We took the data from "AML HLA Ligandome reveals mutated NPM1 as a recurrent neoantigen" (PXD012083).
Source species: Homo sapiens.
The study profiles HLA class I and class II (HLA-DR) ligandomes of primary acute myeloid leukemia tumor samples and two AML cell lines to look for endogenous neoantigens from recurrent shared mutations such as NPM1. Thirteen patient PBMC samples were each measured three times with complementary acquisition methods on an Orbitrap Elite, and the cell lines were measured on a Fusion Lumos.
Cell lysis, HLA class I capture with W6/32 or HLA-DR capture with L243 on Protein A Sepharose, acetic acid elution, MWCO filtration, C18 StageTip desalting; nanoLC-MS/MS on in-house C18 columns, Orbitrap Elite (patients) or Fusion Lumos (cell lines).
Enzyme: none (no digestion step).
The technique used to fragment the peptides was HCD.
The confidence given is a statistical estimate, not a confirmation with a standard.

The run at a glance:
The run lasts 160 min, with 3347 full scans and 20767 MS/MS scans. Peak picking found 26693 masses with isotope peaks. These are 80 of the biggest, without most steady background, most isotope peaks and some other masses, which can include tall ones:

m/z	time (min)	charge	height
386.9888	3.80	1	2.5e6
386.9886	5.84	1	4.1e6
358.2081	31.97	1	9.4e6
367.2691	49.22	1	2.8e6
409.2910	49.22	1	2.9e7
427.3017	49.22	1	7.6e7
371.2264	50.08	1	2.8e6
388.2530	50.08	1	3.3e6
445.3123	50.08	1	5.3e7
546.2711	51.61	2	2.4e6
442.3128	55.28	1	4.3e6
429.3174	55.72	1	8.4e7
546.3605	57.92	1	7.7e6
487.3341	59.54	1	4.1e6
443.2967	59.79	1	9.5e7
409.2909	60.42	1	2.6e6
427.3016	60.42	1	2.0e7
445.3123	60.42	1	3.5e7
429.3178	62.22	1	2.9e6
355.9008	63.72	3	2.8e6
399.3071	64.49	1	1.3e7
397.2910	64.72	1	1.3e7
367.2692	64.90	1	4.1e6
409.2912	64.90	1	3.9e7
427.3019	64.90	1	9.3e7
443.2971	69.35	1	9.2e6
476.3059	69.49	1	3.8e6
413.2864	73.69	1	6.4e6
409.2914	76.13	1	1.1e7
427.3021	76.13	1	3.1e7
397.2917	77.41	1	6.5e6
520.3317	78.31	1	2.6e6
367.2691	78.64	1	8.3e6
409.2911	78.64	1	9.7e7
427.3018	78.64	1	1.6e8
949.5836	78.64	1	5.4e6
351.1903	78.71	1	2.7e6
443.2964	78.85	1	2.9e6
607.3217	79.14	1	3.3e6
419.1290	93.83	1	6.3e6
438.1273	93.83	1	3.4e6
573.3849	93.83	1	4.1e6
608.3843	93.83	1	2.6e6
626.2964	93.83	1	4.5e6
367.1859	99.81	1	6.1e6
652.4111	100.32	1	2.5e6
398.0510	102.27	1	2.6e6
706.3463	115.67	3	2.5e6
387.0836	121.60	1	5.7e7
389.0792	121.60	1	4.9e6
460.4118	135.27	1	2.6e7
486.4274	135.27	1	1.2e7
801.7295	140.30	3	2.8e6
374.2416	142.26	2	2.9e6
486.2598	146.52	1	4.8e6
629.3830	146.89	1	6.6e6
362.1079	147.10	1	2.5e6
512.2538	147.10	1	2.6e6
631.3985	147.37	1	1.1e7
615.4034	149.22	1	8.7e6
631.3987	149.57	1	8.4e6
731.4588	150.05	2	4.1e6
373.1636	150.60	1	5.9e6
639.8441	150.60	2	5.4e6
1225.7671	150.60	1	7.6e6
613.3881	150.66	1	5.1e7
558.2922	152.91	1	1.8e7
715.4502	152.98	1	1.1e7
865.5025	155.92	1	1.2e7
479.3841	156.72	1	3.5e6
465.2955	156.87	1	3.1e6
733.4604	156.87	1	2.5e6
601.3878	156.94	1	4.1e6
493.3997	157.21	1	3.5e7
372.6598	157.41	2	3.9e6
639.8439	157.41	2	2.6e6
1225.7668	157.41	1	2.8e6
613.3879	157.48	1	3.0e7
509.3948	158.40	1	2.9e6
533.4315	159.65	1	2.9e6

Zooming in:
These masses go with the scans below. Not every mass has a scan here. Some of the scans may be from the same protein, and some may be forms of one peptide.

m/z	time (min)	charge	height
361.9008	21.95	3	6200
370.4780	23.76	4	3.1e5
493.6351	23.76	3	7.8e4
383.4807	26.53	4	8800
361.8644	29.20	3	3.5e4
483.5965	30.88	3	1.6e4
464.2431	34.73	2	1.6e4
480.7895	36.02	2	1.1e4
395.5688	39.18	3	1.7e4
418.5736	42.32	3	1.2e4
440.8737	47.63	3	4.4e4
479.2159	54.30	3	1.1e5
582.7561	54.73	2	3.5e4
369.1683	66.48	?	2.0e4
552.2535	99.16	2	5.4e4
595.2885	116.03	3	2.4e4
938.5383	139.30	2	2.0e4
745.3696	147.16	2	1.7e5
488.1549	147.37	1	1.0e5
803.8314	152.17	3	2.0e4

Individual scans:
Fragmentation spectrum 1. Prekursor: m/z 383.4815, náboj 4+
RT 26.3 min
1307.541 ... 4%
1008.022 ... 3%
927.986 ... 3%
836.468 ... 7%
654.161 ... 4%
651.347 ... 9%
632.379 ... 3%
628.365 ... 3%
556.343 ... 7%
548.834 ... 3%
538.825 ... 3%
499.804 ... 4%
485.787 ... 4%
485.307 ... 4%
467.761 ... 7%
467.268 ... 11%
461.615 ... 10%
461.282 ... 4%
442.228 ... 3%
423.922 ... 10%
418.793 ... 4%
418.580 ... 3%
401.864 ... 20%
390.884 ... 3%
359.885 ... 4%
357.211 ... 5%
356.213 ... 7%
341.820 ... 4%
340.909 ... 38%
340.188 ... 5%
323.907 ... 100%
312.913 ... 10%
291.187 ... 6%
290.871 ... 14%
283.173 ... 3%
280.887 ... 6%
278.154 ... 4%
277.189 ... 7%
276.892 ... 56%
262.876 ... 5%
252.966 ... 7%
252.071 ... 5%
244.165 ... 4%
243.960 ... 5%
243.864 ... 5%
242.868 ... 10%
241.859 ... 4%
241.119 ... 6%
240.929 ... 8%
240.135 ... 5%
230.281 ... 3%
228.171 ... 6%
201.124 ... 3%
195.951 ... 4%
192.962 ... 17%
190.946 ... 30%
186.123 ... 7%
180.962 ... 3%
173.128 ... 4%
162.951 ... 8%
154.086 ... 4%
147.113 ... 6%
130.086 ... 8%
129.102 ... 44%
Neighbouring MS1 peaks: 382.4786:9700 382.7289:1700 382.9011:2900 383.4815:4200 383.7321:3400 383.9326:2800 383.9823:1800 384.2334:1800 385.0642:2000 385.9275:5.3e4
Fragment matches: 129.102 y1-H2O, 130.086 y1-NH3, 147.113 y1, 240.135 b2-H2O, 241.119 b2-NH3, 278.154 y2, 291.187 b5-NH3^2, 340.188 b3-NH3, 357.211 b3, 467.268 y9^2, 485.307 b4, 651.347 y6, 836.468 y8
Top hit: KEVKLPGKGKSTMK (confidence 0.90)

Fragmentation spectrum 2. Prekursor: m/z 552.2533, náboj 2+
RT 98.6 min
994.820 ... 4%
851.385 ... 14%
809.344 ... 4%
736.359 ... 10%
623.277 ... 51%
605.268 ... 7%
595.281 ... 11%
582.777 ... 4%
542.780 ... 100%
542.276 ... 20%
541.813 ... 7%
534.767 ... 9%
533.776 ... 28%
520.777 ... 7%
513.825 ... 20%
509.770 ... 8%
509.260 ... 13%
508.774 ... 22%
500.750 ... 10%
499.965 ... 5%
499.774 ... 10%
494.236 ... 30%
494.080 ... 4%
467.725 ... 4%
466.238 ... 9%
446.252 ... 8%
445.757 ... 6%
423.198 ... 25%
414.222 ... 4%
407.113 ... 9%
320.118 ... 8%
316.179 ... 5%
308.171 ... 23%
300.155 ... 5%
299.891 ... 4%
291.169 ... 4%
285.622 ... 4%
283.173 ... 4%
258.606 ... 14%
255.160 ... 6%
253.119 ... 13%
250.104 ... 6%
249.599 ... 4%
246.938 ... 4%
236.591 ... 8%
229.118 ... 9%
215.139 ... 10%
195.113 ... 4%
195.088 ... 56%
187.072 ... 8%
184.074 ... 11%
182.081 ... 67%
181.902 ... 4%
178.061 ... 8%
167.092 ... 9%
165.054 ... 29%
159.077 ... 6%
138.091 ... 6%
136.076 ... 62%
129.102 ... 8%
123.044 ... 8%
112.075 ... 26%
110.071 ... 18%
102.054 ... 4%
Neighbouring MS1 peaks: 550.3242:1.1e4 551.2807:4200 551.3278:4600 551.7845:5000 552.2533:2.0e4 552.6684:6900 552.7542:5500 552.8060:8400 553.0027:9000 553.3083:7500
Fragment matches: 102.054 imm. E, 110.071 imm. H, 136.076 imm. Y, 159.077 int. DA-CO, 167.092 a2, 182.081 y1, 187.072 int. DA, 195.088 b2, 229.118 int. LD, 253.119 y2, 300.155 int. LDA, 308.171 b3, 423.198 b4, 466.238 a5, 494.236 b5, 595.281 a6, 605.268 b6-H2O, 623.277 b6, 736.359 b7, 851.385 b8
Top hit: GHLDAELDAY (confidence 0.99)

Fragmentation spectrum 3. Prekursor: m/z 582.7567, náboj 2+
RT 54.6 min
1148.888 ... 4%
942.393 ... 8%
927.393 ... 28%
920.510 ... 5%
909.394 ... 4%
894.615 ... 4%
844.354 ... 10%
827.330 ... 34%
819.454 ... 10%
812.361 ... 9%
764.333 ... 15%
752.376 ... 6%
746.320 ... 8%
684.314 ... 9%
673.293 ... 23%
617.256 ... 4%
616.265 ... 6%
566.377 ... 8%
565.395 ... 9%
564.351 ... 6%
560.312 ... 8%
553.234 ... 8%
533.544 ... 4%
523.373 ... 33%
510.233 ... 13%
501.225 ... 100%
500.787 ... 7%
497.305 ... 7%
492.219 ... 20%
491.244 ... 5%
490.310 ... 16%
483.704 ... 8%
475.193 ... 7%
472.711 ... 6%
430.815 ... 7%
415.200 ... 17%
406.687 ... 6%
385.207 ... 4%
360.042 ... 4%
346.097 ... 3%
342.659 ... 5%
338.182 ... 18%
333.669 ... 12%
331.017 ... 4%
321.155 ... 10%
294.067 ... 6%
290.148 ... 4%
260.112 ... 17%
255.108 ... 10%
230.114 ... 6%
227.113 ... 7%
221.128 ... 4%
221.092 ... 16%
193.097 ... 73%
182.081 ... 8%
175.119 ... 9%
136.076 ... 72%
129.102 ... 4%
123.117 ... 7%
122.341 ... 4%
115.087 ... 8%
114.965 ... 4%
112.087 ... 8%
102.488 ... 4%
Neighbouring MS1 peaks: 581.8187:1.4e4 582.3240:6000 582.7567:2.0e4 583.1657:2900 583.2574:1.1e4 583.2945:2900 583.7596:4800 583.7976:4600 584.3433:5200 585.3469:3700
Fragment matches: 112.087 imm. R-NH3, 136.076 imm. Y, 182.081 y1, 193.097 a2, 221.092 b2, 321.155 y2-NH3, 338.182 y2, 406.687 y6-NH3^2, 415.200 y6^2, 472.711 y7^2, 475.193 b4-NH3, 483.704 b8-NH3^2, 492.219 b4, 616.265 y4, 673.293 y5, 812.361 y6-NH3, 827.330 b7, 927.393 y7-NH3
Top hit: GYDRGYDRY (confidence 0.99)

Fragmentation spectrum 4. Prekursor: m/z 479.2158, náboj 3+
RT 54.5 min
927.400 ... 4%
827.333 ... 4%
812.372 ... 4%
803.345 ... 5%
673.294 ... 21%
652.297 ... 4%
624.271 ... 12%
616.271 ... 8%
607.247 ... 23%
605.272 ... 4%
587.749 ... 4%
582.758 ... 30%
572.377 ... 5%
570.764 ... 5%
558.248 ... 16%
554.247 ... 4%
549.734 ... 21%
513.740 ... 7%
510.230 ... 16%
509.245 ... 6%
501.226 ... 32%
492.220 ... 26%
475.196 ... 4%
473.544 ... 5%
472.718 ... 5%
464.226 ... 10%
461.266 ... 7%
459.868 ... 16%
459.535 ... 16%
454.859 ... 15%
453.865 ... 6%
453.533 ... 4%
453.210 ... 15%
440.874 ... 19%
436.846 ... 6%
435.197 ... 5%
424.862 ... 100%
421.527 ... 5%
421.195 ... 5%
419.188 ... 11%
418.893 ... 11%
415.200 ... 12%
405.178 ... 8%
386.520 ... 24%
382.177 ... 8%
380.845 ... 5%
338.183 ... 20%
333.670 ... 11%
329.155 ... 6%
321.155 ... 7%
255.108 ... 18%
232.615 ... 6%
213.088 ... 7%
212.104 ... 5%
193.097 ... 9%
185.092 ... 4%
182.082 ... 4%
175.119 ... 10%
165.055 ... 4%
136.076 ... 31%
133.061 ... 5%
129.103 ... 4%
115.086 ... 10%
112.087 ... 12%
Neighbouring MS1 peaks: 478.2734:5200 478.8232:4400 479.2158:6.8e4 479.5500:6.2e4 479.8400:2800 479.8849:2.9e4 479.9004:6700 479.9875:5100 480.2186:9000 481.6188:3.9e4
Against scan 3, the neutral mass is about 271.13 Da heavier. Recurring here: that scan's y1, y2, y4, y5, y6^2 and y7^2. Moved by the same mass: scan 3's b2 to 492.220 (b4 here).
Fragment matches: 112.087 imm. R-NH3, 136.076 imm. Y, 182.082 y1, 255.108 b2-NH3, 321.155 y2-NH3, 329.155 b3, 338.183 y2, 382.177 b6^2, 415.200 y6^2, 435.197 y3-H2O, 440.874 y10^3, 453.210 y3, 464.226 a4, 472.718 y7^2, 473.544 precursor-NH3^3, 475.196 b4-NH3, 492.220 b4, 549.734 b9^2, 554.247 y8^2, 582.758 y9^2, 607.247 b5, 616.271 y4, 652.297 y10-NH3^2, 673.294 y5, 803.345 b7-NH3, 812.372 y6-NH3, 927.400 y7-NH3
Top hit: DRGYDRGYDRY (confidence 0.99)

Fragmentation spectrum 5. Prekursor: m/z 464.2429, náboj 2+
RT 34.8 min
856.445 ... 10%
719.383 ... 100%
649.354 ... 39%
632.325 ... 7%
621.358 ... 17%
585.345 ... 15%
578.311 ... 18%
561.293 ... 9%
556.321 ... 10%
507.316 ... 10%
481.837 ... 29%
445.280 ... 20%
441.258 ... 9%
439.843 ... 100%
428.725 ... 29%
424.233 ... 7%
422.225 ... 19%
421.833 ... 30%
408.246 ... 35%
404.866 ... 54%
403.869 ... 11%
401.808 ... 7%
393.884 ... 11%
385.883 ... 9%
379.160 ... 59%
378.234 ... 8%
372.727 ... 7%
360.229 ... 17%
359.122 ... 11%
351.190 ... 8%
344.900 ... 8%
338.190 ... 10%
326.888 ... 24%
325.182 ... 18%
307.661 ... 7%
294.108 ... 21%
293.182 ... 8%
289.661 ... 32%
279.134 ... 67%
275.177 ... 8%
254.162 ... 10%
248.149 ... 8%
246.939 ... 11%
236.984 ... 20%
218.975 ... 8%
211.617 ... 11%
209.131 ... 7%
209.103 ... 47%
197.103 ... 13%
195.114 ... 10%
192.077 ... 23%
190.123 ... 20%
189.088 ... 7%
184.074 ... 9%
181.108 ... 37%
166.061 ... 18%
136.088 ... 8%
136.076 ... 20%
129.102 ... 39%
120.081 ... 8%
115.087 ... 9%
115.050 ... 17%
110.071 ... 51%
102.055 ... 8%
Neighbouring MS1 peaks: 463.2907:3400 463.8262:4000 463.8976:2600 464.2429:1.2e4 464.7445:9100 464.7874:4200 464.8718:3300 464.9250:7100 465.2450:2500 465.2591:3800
Fragment matches: 110.071 imm. H, 136.076 imm. Y, 181.108 a2, 209.103 b2, 211.617 b4^2, 279.134 y2, 325.182 b6^2, 351.190 int. HGR, 422.225 b4, 428.725 y7^2, 441.258 int. GRIN, 621.358 a6, 632.325 b6-NH3, 649.354 b6, 719.383 y6, 856.445 y7
Top hit: AHGRINPY (confidence 0.90)

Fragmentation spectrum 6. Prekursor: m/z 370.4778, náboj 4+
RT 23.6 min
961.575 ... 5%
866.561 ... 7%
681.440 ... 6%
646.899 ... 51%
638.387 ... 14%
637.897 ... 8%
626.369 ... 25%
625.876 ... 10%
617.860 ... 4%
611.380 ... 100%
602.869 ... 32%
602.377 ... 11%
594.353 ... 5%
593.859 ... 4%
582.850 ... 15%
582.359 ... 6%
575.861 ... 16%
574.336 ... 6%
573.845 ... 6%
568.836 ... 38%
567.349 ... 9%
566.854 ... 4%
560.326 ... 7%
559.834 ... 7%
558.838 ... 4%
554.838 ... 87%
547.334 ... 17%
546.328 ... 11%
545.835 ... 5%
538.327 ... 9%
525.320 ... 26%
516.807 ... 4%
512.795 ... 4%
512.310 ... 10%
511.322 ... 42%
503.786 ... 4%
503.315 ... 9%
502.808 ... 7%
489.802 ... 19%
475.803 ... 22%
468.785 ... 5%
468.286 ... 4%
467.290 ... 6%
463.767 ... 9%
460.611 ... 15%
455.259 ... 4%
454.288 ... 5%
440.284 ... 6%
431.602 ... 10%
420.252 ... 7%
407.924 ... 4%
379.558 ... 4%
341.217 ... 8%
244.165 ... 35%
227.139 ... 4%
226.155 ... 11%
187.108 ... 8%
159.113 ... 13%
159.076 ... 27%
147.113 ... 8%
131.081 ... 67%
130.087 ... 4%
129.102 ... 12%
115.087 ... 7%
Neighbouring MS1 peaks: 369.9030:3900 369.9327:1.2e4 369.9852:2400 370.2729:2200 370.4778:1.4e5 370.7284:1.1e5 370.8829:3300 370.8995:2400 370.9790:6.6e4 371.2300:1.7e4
Fragment matches: 129.102 y1-H2O, 130.087 y1-NH3, 147.113 y1, 159.113 a2, 187.108 b2, 226.155 y2-H2O, 227.139 y2-NH3, 244.165 y2, 407.924 y11^3, 431.602 y12^3, 460.611 y13^3, 503.315 y9-NH3^2, 567.349 y10-NH3^2, 575.861 y10^2, 602.869 y11-NH3^2, 611.380 y11^2, 638.387 y12-NH3^2, 646.899 y12^2, 681.440 y6, 866.561 y8
Top hit: VSAAQRGKARPLPK (confidence 0.99)

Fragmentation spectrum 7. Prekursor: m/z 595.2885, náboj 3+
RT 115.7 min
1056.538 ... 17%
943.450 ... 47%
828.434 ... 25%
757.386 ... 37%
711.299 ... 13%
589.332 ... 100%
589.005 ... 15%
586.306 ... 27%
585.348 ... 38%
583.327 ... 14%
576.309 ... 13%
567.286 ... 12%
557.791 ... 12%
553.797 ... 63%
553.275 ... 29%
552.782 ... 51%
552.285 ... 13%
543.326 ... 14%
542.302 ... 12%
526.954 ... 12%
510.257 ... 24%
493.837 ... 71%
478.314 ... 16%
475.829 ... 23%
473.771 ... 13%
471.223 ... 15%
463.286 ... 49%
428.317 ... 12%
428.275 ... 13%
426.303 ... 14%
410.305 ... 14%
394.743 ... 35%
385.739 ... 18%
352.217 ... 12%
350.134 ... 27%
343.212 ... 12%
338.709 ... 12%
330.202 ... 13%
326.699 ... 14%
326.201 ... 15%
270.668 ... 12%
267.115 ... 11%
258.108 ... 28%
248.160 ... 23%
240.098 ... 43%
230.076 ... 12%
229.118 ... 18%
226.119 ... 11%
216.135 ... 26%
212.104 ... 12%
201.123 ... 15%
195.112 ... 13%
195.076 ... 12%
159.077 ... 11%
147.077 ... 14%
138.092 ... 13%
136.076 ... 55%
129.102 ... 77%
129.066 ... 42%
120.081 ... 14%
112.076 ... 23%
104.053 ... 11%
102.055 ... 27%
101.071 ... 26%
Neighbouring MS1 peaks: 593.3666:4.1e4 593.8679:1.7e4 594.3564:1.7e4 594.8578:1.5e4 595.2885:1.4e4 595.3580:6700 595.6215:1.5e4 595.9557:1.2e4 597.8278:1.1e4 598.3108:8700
Fragment matches: 101.071 imm. Q, 102.055 a1, 104.053 imm. M, 129.102 y1-H2O, 136.076 imm. Y, 240.098 b2-H2O, 248.160 y2, 258.108 b2, 350.134 int. DAY, 463.286 y4, 471.223 int. QLDN, 711.299 b6-NH3, 757.386 y6, 828.434 y7, 943.450 y8, 1056.538 y9
Top hit: EQLDNQLDAYMSKTK (confidence 0.99)

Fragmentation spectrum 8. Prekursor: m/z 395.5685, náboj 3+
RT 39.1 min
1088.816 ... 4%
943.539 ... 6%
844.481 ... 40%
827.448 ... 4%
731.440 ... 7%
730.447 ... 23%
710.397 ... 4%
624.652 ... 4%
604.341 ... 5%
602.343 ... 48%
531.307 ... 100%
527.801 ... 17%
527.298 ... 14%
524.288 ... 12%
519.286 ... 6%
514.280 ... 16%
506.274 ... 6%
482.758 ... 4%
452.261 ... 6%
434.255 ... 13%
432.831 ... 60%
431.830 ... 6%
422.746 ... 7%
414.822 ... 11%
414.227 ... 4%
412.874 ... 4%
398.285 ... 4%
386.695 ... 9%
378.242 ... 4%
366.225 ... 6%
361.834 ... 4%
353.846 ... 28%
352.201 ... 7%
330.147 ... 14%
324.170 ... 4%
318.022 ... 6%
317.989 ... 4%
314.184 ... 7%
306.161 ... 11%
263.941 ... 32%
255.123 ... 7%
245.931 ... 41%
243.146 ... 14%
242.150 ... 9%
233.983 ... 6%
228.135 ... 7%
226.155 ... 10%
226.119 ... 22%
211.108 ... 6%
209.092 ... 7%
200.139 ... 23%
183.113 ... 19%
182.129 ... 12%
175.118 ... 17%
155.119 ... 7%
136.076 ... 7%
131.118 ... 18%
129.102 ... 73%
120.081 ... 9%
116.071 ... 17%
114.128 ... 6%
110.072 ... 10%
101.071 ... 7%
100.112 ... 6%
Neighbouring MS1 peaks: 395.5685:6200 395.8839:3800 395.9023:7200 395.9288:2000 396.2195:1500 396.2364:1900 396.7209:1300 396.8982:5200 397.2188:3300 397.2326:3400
Fragment matches: 101.071 imm. Q, 175.118 y1, 242.150 b2, 306.161 y2, 314.184 int. NKA, 414.227 y7-NH3^2, 422.746 y7^2, 434.255 y3, 514.280 y4-NH3, 527.801 y9-NH3^2, 531.307 y4, 602.343 y5, 730.447 y6, 827.448 y7-NH3, 844.481 y7, 943.539 y8
Top hit: IQVNKAPKMR (confidence 0.99)

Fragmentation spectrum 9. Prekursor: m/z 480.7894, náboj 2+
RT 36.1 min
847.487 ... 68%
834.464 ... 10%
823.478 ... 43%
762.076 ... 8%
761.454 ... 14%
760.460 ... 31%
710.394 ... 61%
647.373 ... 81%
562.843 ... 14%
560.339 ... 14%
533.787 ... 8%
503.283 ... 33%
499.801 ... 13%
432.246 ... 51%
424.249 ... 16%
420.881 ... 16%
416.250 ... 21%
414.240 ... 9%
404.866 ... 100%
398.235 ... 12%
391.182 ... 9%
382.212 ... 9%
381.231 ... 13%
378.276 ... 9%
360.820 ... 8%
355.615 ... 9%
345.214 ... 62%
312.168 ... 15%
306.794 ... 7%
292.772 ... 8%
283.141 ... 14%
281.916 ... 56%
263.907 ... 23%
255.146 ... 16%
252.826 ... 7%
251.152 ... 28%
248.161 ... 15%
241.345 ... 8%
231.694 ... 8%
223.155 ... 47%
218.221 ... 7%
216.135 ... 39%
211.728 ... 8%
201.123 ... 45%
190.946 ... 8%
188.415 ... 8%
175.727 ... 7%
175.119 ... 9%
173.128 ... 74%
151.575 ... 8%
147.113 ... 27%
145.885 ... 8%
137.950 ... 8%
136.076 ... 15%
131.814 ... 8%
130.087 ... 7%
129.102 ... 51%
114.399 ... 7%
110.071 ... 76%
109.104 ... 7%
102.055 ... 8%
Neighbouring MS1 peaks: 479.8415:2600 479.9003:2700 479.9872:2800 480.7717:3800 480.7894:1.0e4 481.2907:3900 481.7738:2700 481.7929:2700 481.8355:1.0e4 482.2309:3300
Fragment matches: 129.102 y1-H2O, 130.087 y1-NH3, 147.113 y1, 173.128 a2, 201.123 b2, 248.161 y2, 345.214 y3, 414.240 y4-H2O, 416.250 int. SLSK, 424.249 y8^2, 432.246 y4, 560.339 y5, 647.373 y6, 760.460 y7, 847.487 y8
Top hit: ISLSKSPTK (confidence 0.99)

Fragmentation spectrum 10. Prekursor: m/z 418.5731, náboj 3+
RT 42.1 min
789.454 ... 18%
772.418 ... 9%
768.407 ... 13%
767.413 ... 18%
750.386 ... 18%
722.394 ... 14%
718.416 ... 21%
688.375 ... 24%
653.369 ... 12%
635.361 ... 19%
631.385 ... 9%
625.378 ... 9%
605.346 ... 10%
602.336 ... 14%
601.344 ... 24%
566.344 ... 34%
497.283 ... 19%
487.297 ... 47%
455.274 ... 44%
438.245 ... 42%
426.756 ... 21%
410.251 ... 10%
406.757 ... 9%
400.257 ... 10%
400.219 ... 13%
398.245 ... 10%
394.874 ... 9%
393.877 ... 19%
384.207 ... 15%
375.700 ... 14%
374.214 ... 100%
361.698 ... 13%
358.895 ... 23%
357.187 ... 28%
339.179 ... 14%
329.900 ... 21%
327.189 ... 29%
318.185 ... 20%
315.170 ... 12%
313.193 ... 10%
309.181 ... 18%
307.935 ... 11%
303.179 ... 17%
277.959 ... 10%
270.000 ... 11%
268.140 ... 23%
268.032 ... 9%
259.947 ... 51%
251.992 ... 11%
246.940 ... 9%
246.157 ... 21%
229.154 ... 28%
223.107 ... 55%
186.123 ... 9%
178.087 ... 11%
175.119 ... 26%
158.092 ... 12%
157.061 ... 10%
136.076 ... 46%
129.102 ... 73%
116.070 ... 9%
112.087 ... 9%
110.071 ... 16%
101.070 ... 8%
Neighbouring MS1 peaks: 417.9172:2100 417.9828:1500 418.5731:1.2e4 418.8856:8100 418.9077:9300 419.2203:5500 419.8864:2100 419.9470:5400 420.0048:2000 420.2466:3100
Fragment matches: 101.070 imm. Q, 112.087 imm. R-NH3, 158.092 y1-NH3, 175.119 y1, 186.123 int. GK, 246.157 y2, 268.140 b2, 318.185 b6-H2O^2, 327.189 b6^2, 357.187 y3-NH3, 374.214 y3, 375.700 b7-NH3^2, 384.207 b7^2, 400.219 y7-NH3^2, 410.251 a4, 438.245 b4, 487.297 y4, 566.344 b5, 601.344 y5, 625.378 a6, 635.361 b6-H2O, 653.369 b6, 688.375 y6, 750.386 b7-NH3, 767.413 b7
Top hit: (pyro)-QRLGKSNIQAR (confidence 0.99)

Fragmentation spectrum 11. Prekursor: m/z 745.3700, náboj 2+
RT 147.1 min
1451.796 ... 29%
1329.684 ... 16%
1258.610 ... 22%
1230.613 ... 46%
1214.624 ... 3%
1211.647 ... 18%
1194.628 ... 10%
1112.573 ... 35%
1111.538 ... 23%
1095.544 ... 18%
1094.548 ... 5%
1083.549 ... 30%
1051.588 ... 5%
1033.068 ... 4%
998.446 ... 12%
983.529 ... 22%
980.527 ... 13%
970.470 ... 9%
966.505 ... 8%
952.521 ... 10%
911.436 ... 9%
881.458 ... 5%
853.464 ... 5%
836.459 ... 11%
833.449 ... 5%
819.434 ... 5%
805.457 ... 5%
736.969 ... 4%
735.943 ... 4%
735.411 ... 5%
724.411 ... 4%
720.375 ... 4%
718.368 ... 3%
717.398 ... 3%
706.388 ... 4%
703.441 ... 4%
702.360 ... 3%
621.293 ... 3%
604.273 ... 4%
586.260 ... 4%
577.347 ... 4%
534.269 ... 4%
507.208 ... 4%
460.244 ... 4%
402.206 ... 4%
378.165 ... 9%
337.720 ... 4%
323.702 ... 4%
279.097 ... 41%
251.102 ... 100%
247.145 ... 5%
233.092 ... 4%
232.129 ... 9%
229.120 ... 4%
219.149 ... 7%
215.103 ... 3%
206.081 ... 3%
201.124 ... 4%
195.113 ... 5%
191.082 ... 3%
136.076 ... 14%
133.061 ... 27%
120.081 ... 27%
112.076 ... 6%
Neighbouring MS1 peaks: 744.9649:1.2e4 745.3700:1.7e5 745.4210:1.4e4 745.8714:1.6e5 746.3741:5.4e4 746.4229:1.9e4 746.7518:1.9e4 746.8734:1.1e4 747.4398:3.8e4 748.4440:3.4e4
Fragment matches: 120.081 imm. F, 133.061 y1, 136.076 imm. Y, 201.124 int. SL, 215.103 y2-NH3, 219.149 int. FV-CO, 229.120 int. VE, 232.129 y2, 247.145 int. FV, 251.102 a2, 279.097 b2, 378.165 b3, 507.208 b4, 534.269 int. EFTR, 621.293 b10-NH3^2, 717.398 y6-H2O, 735.411 y6, 819.434 y7-NH3, 836.459 y7, 911.436 b7, 966.505 y8-NH3, 983.529 y8, 998.446 b8, 1083.549 a9, 1094.548 y9-H2O, 1095.544 y9-NH3, 1111.538 b9, 1112.573 y9, 1194.628 y10-NH3, 1211.647 y10, 1230.613 a10, 1258.610 b10
Top hit: DYVEFTRSLFVN (confidence 0.99)

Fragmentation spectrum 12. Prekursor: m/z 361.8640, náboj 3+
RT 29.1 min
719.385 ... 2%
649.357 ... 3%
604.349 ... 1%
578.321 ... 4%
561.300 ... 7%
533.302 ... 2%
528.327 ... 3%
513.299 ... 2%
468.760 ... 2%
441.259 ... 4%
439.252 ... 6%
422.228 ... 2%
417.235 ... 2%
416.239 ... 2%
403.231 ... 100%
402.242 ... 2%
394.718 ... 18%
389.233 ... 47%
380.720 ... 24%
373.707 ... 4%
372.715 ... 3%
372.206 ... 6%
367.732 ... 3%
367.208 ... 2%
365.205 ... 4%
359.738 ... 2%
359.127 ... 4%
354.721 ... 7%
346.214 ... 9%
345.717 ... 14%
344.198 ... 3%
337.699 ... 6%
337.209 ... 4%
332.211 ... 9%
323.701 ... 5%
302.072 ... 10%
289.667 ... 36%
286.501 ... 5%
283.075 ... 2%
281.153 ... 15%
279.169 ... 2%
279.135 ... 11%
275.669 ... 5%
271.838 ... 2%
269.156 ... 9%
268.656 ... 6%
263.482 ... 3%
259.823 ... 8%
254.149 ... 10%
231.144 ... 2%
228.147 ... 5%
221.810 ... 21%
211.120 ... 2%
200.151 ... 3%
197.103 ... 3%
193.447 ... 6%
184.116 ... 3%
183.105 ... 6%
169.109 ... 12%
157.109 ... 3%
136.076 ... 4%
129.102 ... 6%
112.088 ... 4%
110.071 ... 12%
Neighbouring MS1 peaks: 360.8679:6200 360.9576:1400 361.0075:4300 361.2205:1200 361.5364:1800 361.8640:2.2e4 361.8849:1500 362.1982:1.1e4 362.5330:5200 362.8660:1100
Compared with scan 5, the neutral mass is about 156.10 Da heavier. Shared peaks include scan 5's y2 and y6. Moved by the same mass, divided by the ion's charge: scan 5's b2 to 365.205 (b3 here), b4 to 578.321 (b5 here), b4^2 to 289.667 (b5^2 here), b6^2 to 403.231 (b7^2 here).
Fragment matches: 110.071 imm. H, 112.088 imm. R-NH3, 136.076 imm. Y, 183.105 b3^2, 200.151 a2, 211.120 b2-NH3, 228.147 b2, 279.135 y2, 281.153 b5-NH3^2, 289.667 b5^2, 337.209 a3, 337.699 b6-NH3^2, 346.214 b6^2, 365.205 b3, 394.718 b7-NH3^2, 403.231 b7^2, 422.228 b4, 441.259 int. GRIN, 561.300 b5-NH3, 578.321 b5, 719.385 y6
Top hit: RAHGRINPY (confidence 0.99)

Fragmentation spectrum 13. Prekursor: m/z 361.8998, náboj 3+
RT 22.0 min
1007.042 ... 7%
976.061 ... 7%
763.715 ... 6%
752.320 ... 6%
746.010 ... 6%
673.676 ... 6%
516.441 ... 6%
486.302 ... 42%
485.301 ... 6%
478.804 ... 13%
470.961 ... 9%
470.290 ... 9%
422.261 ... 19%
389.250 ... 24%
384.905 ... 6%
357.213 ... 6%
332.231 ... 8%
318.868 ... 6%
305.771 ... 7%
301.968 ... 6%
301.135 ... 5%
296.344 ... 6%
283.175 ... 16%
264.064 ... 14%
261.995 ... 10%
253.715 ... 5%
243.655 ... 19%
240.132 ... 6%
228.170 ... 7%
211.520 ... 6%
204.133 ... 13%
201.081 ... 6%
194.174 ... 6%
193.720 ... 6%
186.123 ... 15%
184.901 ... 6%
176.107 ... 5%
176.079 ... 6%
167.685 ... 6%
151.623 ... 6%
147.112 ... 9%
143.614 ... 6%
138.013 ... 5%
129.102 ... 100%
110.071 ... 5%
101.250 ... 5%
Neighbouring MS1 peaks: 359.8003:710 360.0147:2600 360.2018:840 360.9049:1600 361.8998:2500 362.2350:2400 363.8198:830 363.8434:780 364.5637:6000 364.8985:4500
Against scan 1, this peptide measures about 447.22 Da lighter. Shared peaks include scan 1's b3 and y1. Shifted by that mass, divided by the ion's charge: that scan's y6 to 204.133 (y2 here), y8 to 389.250 (y4 here), y9^2 to 243.655 (y5^2 here).
Fragment matches: 129.102 y1-H2O, 147.112 y1, 186.123 y2-H2O, 204.133 y2, 240.132 b2-H2O, 243.655 y5^2, 283.175 int. PGK, 332.231 y3, 357.213 b3, 389.250 y4, 486.302 y5
Top hit: KEVKLPGKGK (confidence 0.99)

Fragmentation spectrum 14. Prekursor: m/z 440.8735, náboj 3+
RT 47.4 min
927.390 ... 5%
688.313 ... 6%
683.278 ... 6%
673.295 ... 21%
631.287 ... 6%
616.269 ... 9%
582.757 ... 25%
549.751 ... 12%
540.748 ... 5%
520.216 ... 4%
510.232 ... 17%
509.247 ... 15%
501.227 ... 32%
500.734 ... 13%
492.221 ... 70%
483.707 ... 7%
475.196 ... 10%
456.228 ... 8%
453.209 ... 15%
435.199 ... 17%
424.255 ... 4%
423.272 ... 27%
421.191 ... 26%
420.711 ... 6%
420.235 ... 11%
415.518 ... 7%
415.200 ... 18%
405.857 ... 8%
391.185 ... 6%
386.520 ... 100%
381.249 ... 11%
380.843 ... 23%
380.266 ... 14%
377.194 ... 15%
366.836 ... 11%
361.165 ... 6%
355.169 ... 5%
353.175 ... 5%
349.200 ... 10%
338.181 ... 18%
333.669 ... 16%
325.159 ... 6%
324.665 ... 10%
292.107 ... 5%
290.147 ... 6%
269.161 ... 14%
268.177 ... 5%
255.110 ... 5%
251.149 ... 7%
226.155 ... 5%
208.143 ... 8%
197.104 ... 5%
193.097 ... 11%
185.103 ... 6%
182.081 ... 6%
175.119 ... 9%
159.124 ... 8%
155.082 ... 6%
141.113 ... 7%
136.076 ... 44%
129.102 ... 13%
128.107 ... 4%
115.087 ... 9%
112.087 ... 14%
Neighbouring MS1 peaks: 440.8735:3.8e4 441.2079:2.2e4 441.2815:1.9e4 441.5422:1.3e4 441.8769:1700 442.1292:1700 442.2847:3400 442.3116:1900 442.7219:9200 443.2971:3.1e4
Compared with scan 4, this peptide measures about 115.03 Da lighter. The peaks in common include scan 4's y1, y2, y3, y4, y5, y6^2 and y9^2. Moved by the same mass, divided by the ion's charge: that scan's b4 to 377.194 (b3 here), b5 to 492.221 (b4 here), b6^2 to 324.665 (b5^2 here).
Fragment matches: 112.087 imm. R-NH3, 136.076 imm. Y, 182.081 y1, 197.104 b2-NH3, 324.665 b5^2, 338.181 y2, 349.200 a3, 353.175 b6^2, 377.194 b3, 415.200 y6^2, 435.199 precursor-NH3^3, 453.209 y3, 475.196 b4-NH3, 483.707 b8-NH3^2, 492.221 b4, 582.757 y9^2, 616.269 y4, 631.287 b5-NH3, 673.295 y5, 688.313 b6-NH3, 927.390 y7-NH3
Top hit: RGYDRGYDRY (confidence 0.99)

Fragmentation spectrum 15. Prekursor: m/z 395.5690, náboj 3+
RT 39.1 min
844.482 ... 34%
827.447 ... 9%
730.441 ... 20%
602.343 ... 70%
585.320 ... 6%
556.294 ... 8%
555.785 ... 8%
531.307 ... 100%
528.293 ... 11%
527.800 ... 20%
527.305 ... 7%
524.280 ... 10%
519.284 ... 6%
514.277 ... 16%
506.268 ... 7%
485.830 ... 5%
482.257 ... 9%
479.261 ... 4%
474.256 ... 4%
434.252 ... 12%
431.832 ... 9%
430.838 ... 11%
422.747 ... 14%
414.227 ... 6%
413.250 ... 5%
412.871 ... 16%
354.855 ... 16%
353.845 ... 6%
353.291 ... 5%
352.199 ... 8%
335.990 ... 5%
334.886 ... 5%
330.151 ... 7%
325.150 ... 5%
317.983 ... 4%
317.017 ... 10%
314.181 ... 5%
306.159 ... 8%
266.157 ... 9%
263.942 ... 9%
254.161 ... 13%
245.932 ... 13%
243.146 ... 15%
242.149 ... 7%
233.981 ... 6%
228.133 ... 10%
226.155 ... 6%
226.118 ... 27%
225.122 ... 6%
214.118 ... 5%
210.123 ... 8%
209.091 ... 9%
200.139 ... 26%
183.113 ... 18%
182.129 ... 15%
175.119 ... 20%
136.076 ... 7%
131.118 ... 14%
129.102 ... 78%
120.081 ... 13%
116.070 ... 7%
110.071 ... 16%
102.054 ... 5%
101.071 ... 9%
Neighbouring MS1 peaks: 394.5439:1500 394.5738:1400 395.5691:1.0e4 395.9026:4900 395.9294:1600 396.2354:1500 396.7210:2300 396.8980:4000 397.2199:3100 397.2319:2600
Same precursor as scan 8 and at about the same time. Shared peaks include scan 8's y1, y2, y3, y4, y5, y6, y7 and y7^2.
Fragment matches: 101.071 imm. Q, 175.119 y1, 200.139 int. KA, 214.118 int. VN, 225.122 b2-NH3, 226.155 int. PK, 228.133 int. QV, 242.149 b2, 243.146 int. NK, 266.157 y4^2, 306.159 y2, 314.181 int. NKA, 413.250 int. VNKA, 414.227 y7-NH3^2, 422.747 y7^2, 434.252 y3, 514.277 y4-NH3, 527.800 y9-NH3^2, 531.307 y4, 585.320 y5-NH3, 602.343 y5, 730.441 y6, 827.447 y7-NH3, 844.482 y7
Top hit: IQVNKAPKMR (confidence 0.99)

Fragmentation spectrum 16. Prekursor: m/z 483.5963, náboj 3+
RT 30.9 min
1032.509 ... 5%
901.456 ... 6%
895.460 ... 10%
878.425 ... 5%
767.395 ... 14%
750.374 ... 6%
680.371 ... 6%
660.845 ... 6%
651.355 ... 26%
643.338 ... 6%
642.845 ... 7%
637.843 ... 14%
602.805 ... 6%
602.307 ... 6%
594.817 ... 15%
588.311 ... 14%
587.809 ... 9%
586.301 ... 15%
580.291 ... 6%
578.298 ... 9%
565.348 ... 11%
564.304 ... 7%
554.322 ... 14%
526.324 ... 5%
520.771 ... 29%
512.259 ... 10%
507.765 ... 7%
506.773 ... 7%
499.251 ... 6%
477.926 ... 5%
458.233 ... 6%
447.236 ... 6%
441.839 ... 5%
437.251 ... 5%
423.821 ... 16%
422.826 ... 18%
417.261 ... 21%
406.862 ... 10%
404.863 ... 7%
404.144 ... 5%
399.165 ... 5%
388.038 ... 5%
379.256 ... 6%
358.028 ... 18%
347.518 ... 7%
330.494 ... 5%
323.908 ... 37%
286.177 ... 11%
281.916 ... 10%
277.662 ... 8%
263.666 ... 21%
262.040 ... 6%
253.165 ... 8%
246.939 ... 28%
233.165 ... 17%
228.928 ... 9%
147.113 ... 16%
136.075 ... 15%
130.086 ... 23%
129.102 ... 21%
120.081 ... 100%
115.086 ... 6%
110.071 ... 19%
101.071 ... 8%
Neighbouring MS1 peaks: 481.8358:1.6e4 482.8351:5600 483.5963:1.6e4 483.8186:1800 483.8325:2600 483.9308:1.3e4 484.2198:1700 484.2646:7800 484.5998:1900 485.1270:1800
Fragment matches: 101.071 imm. Q, 110.071 imm. H, 120.081 imm. F, 129.102 y1-H2O, 130.086 y1-NH3, 136.075 imm. Y, 147.113 y1, 233.165 a2, 277.662 b4^2, 417.261 b3, 477.926 precursor-NH3^3, 507.765 y8-H2O^2, 512.259 b8-NH3^2, 520.771 b8^2, 526.324 a4, 554.322 b4, 565.348 y4, 586.301 y9-NH3^2, 594.817 y9^2, 602.307 b9^2, 602.805 b9^2 iso1, 642.845 b10-H2O^2, 643.338 b10-NH3^2, 651.355 y10^2, 680.371 y5, 750.374 y6-NH3, 767.395 y6, 878.425 y7-NH3, 895.460 y7, 1032.509 y8
Top hit: FIRHQSDRYVK (confidence 0.99)

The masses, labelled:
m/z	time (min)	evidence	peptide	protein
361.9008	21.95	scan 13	KEVKLPGKGK	HP1BP3
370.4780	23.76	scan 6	VSAAQRGKARPLPK	HP1BP3
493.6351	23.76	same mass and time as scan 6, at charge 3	VSAAQRGKARPLPK	HP1BP3
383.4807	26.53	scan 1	KEVKLPGKGKSTMK	HP1BP3
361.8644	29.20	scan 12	RAHGRINPY	RPL17
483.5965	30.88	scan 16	FIRHQSDRYVK	RPL32
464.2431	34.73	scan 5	AHGRINPY	RPL17
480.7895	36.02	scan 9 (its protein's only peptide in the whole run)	ISLSKSPTK	ZNF326 (rests on one peptide)
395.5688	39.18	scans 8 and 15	IQVNKAPKMR	RPL17
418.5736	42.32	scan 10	(pyro)-QRLGKSNIQAR	CHTOP
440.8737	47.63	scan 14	RGYDRGYDRY	TRA2A
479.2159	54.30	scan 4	DRGYDRGYDRY	TRA2A
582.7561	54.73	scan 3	GYDRGYDRY	TRA2A
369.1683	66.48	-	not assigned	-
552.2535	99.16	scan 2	GHLDAELDAY	CHTOP
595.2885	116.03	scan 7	EQLDNQLDAYMSKTK	CHTOP
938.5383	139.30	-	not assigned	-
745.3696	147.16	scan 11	DYVEFTRSLFVN	SPTAN1
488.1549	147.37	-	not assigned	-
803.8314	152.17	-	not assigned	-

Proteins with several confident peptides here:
- Scans 1, 6 and 13: 3 peptides of Heterochromatin protein 1-binding protein 3 (HP1BP3, Q5SSJ5). These scans cover residues 483-496 and 533-546 of its 553 residues.
- Scans 2, 7 and 10: 3 peptides of Chromatin target of PRMT1 protein (CHTOP, Q9Y3Y2). These scans cover residues 77-87 and 214-238 of its 248 residues.
- Scans 3, 4 and 14: 3 peptides of Transformer-2 protein homolog alpha (TRA2A, Q13595). These scans cover residues 239-249 of its 282 residues.
- Scans 5, 8, 12 and 15: 3 peptides of Large ribosomal subunit protein uL22 (RPL17, P18621). These scans cover residues 117-126 and 131-139 of its 184 residues.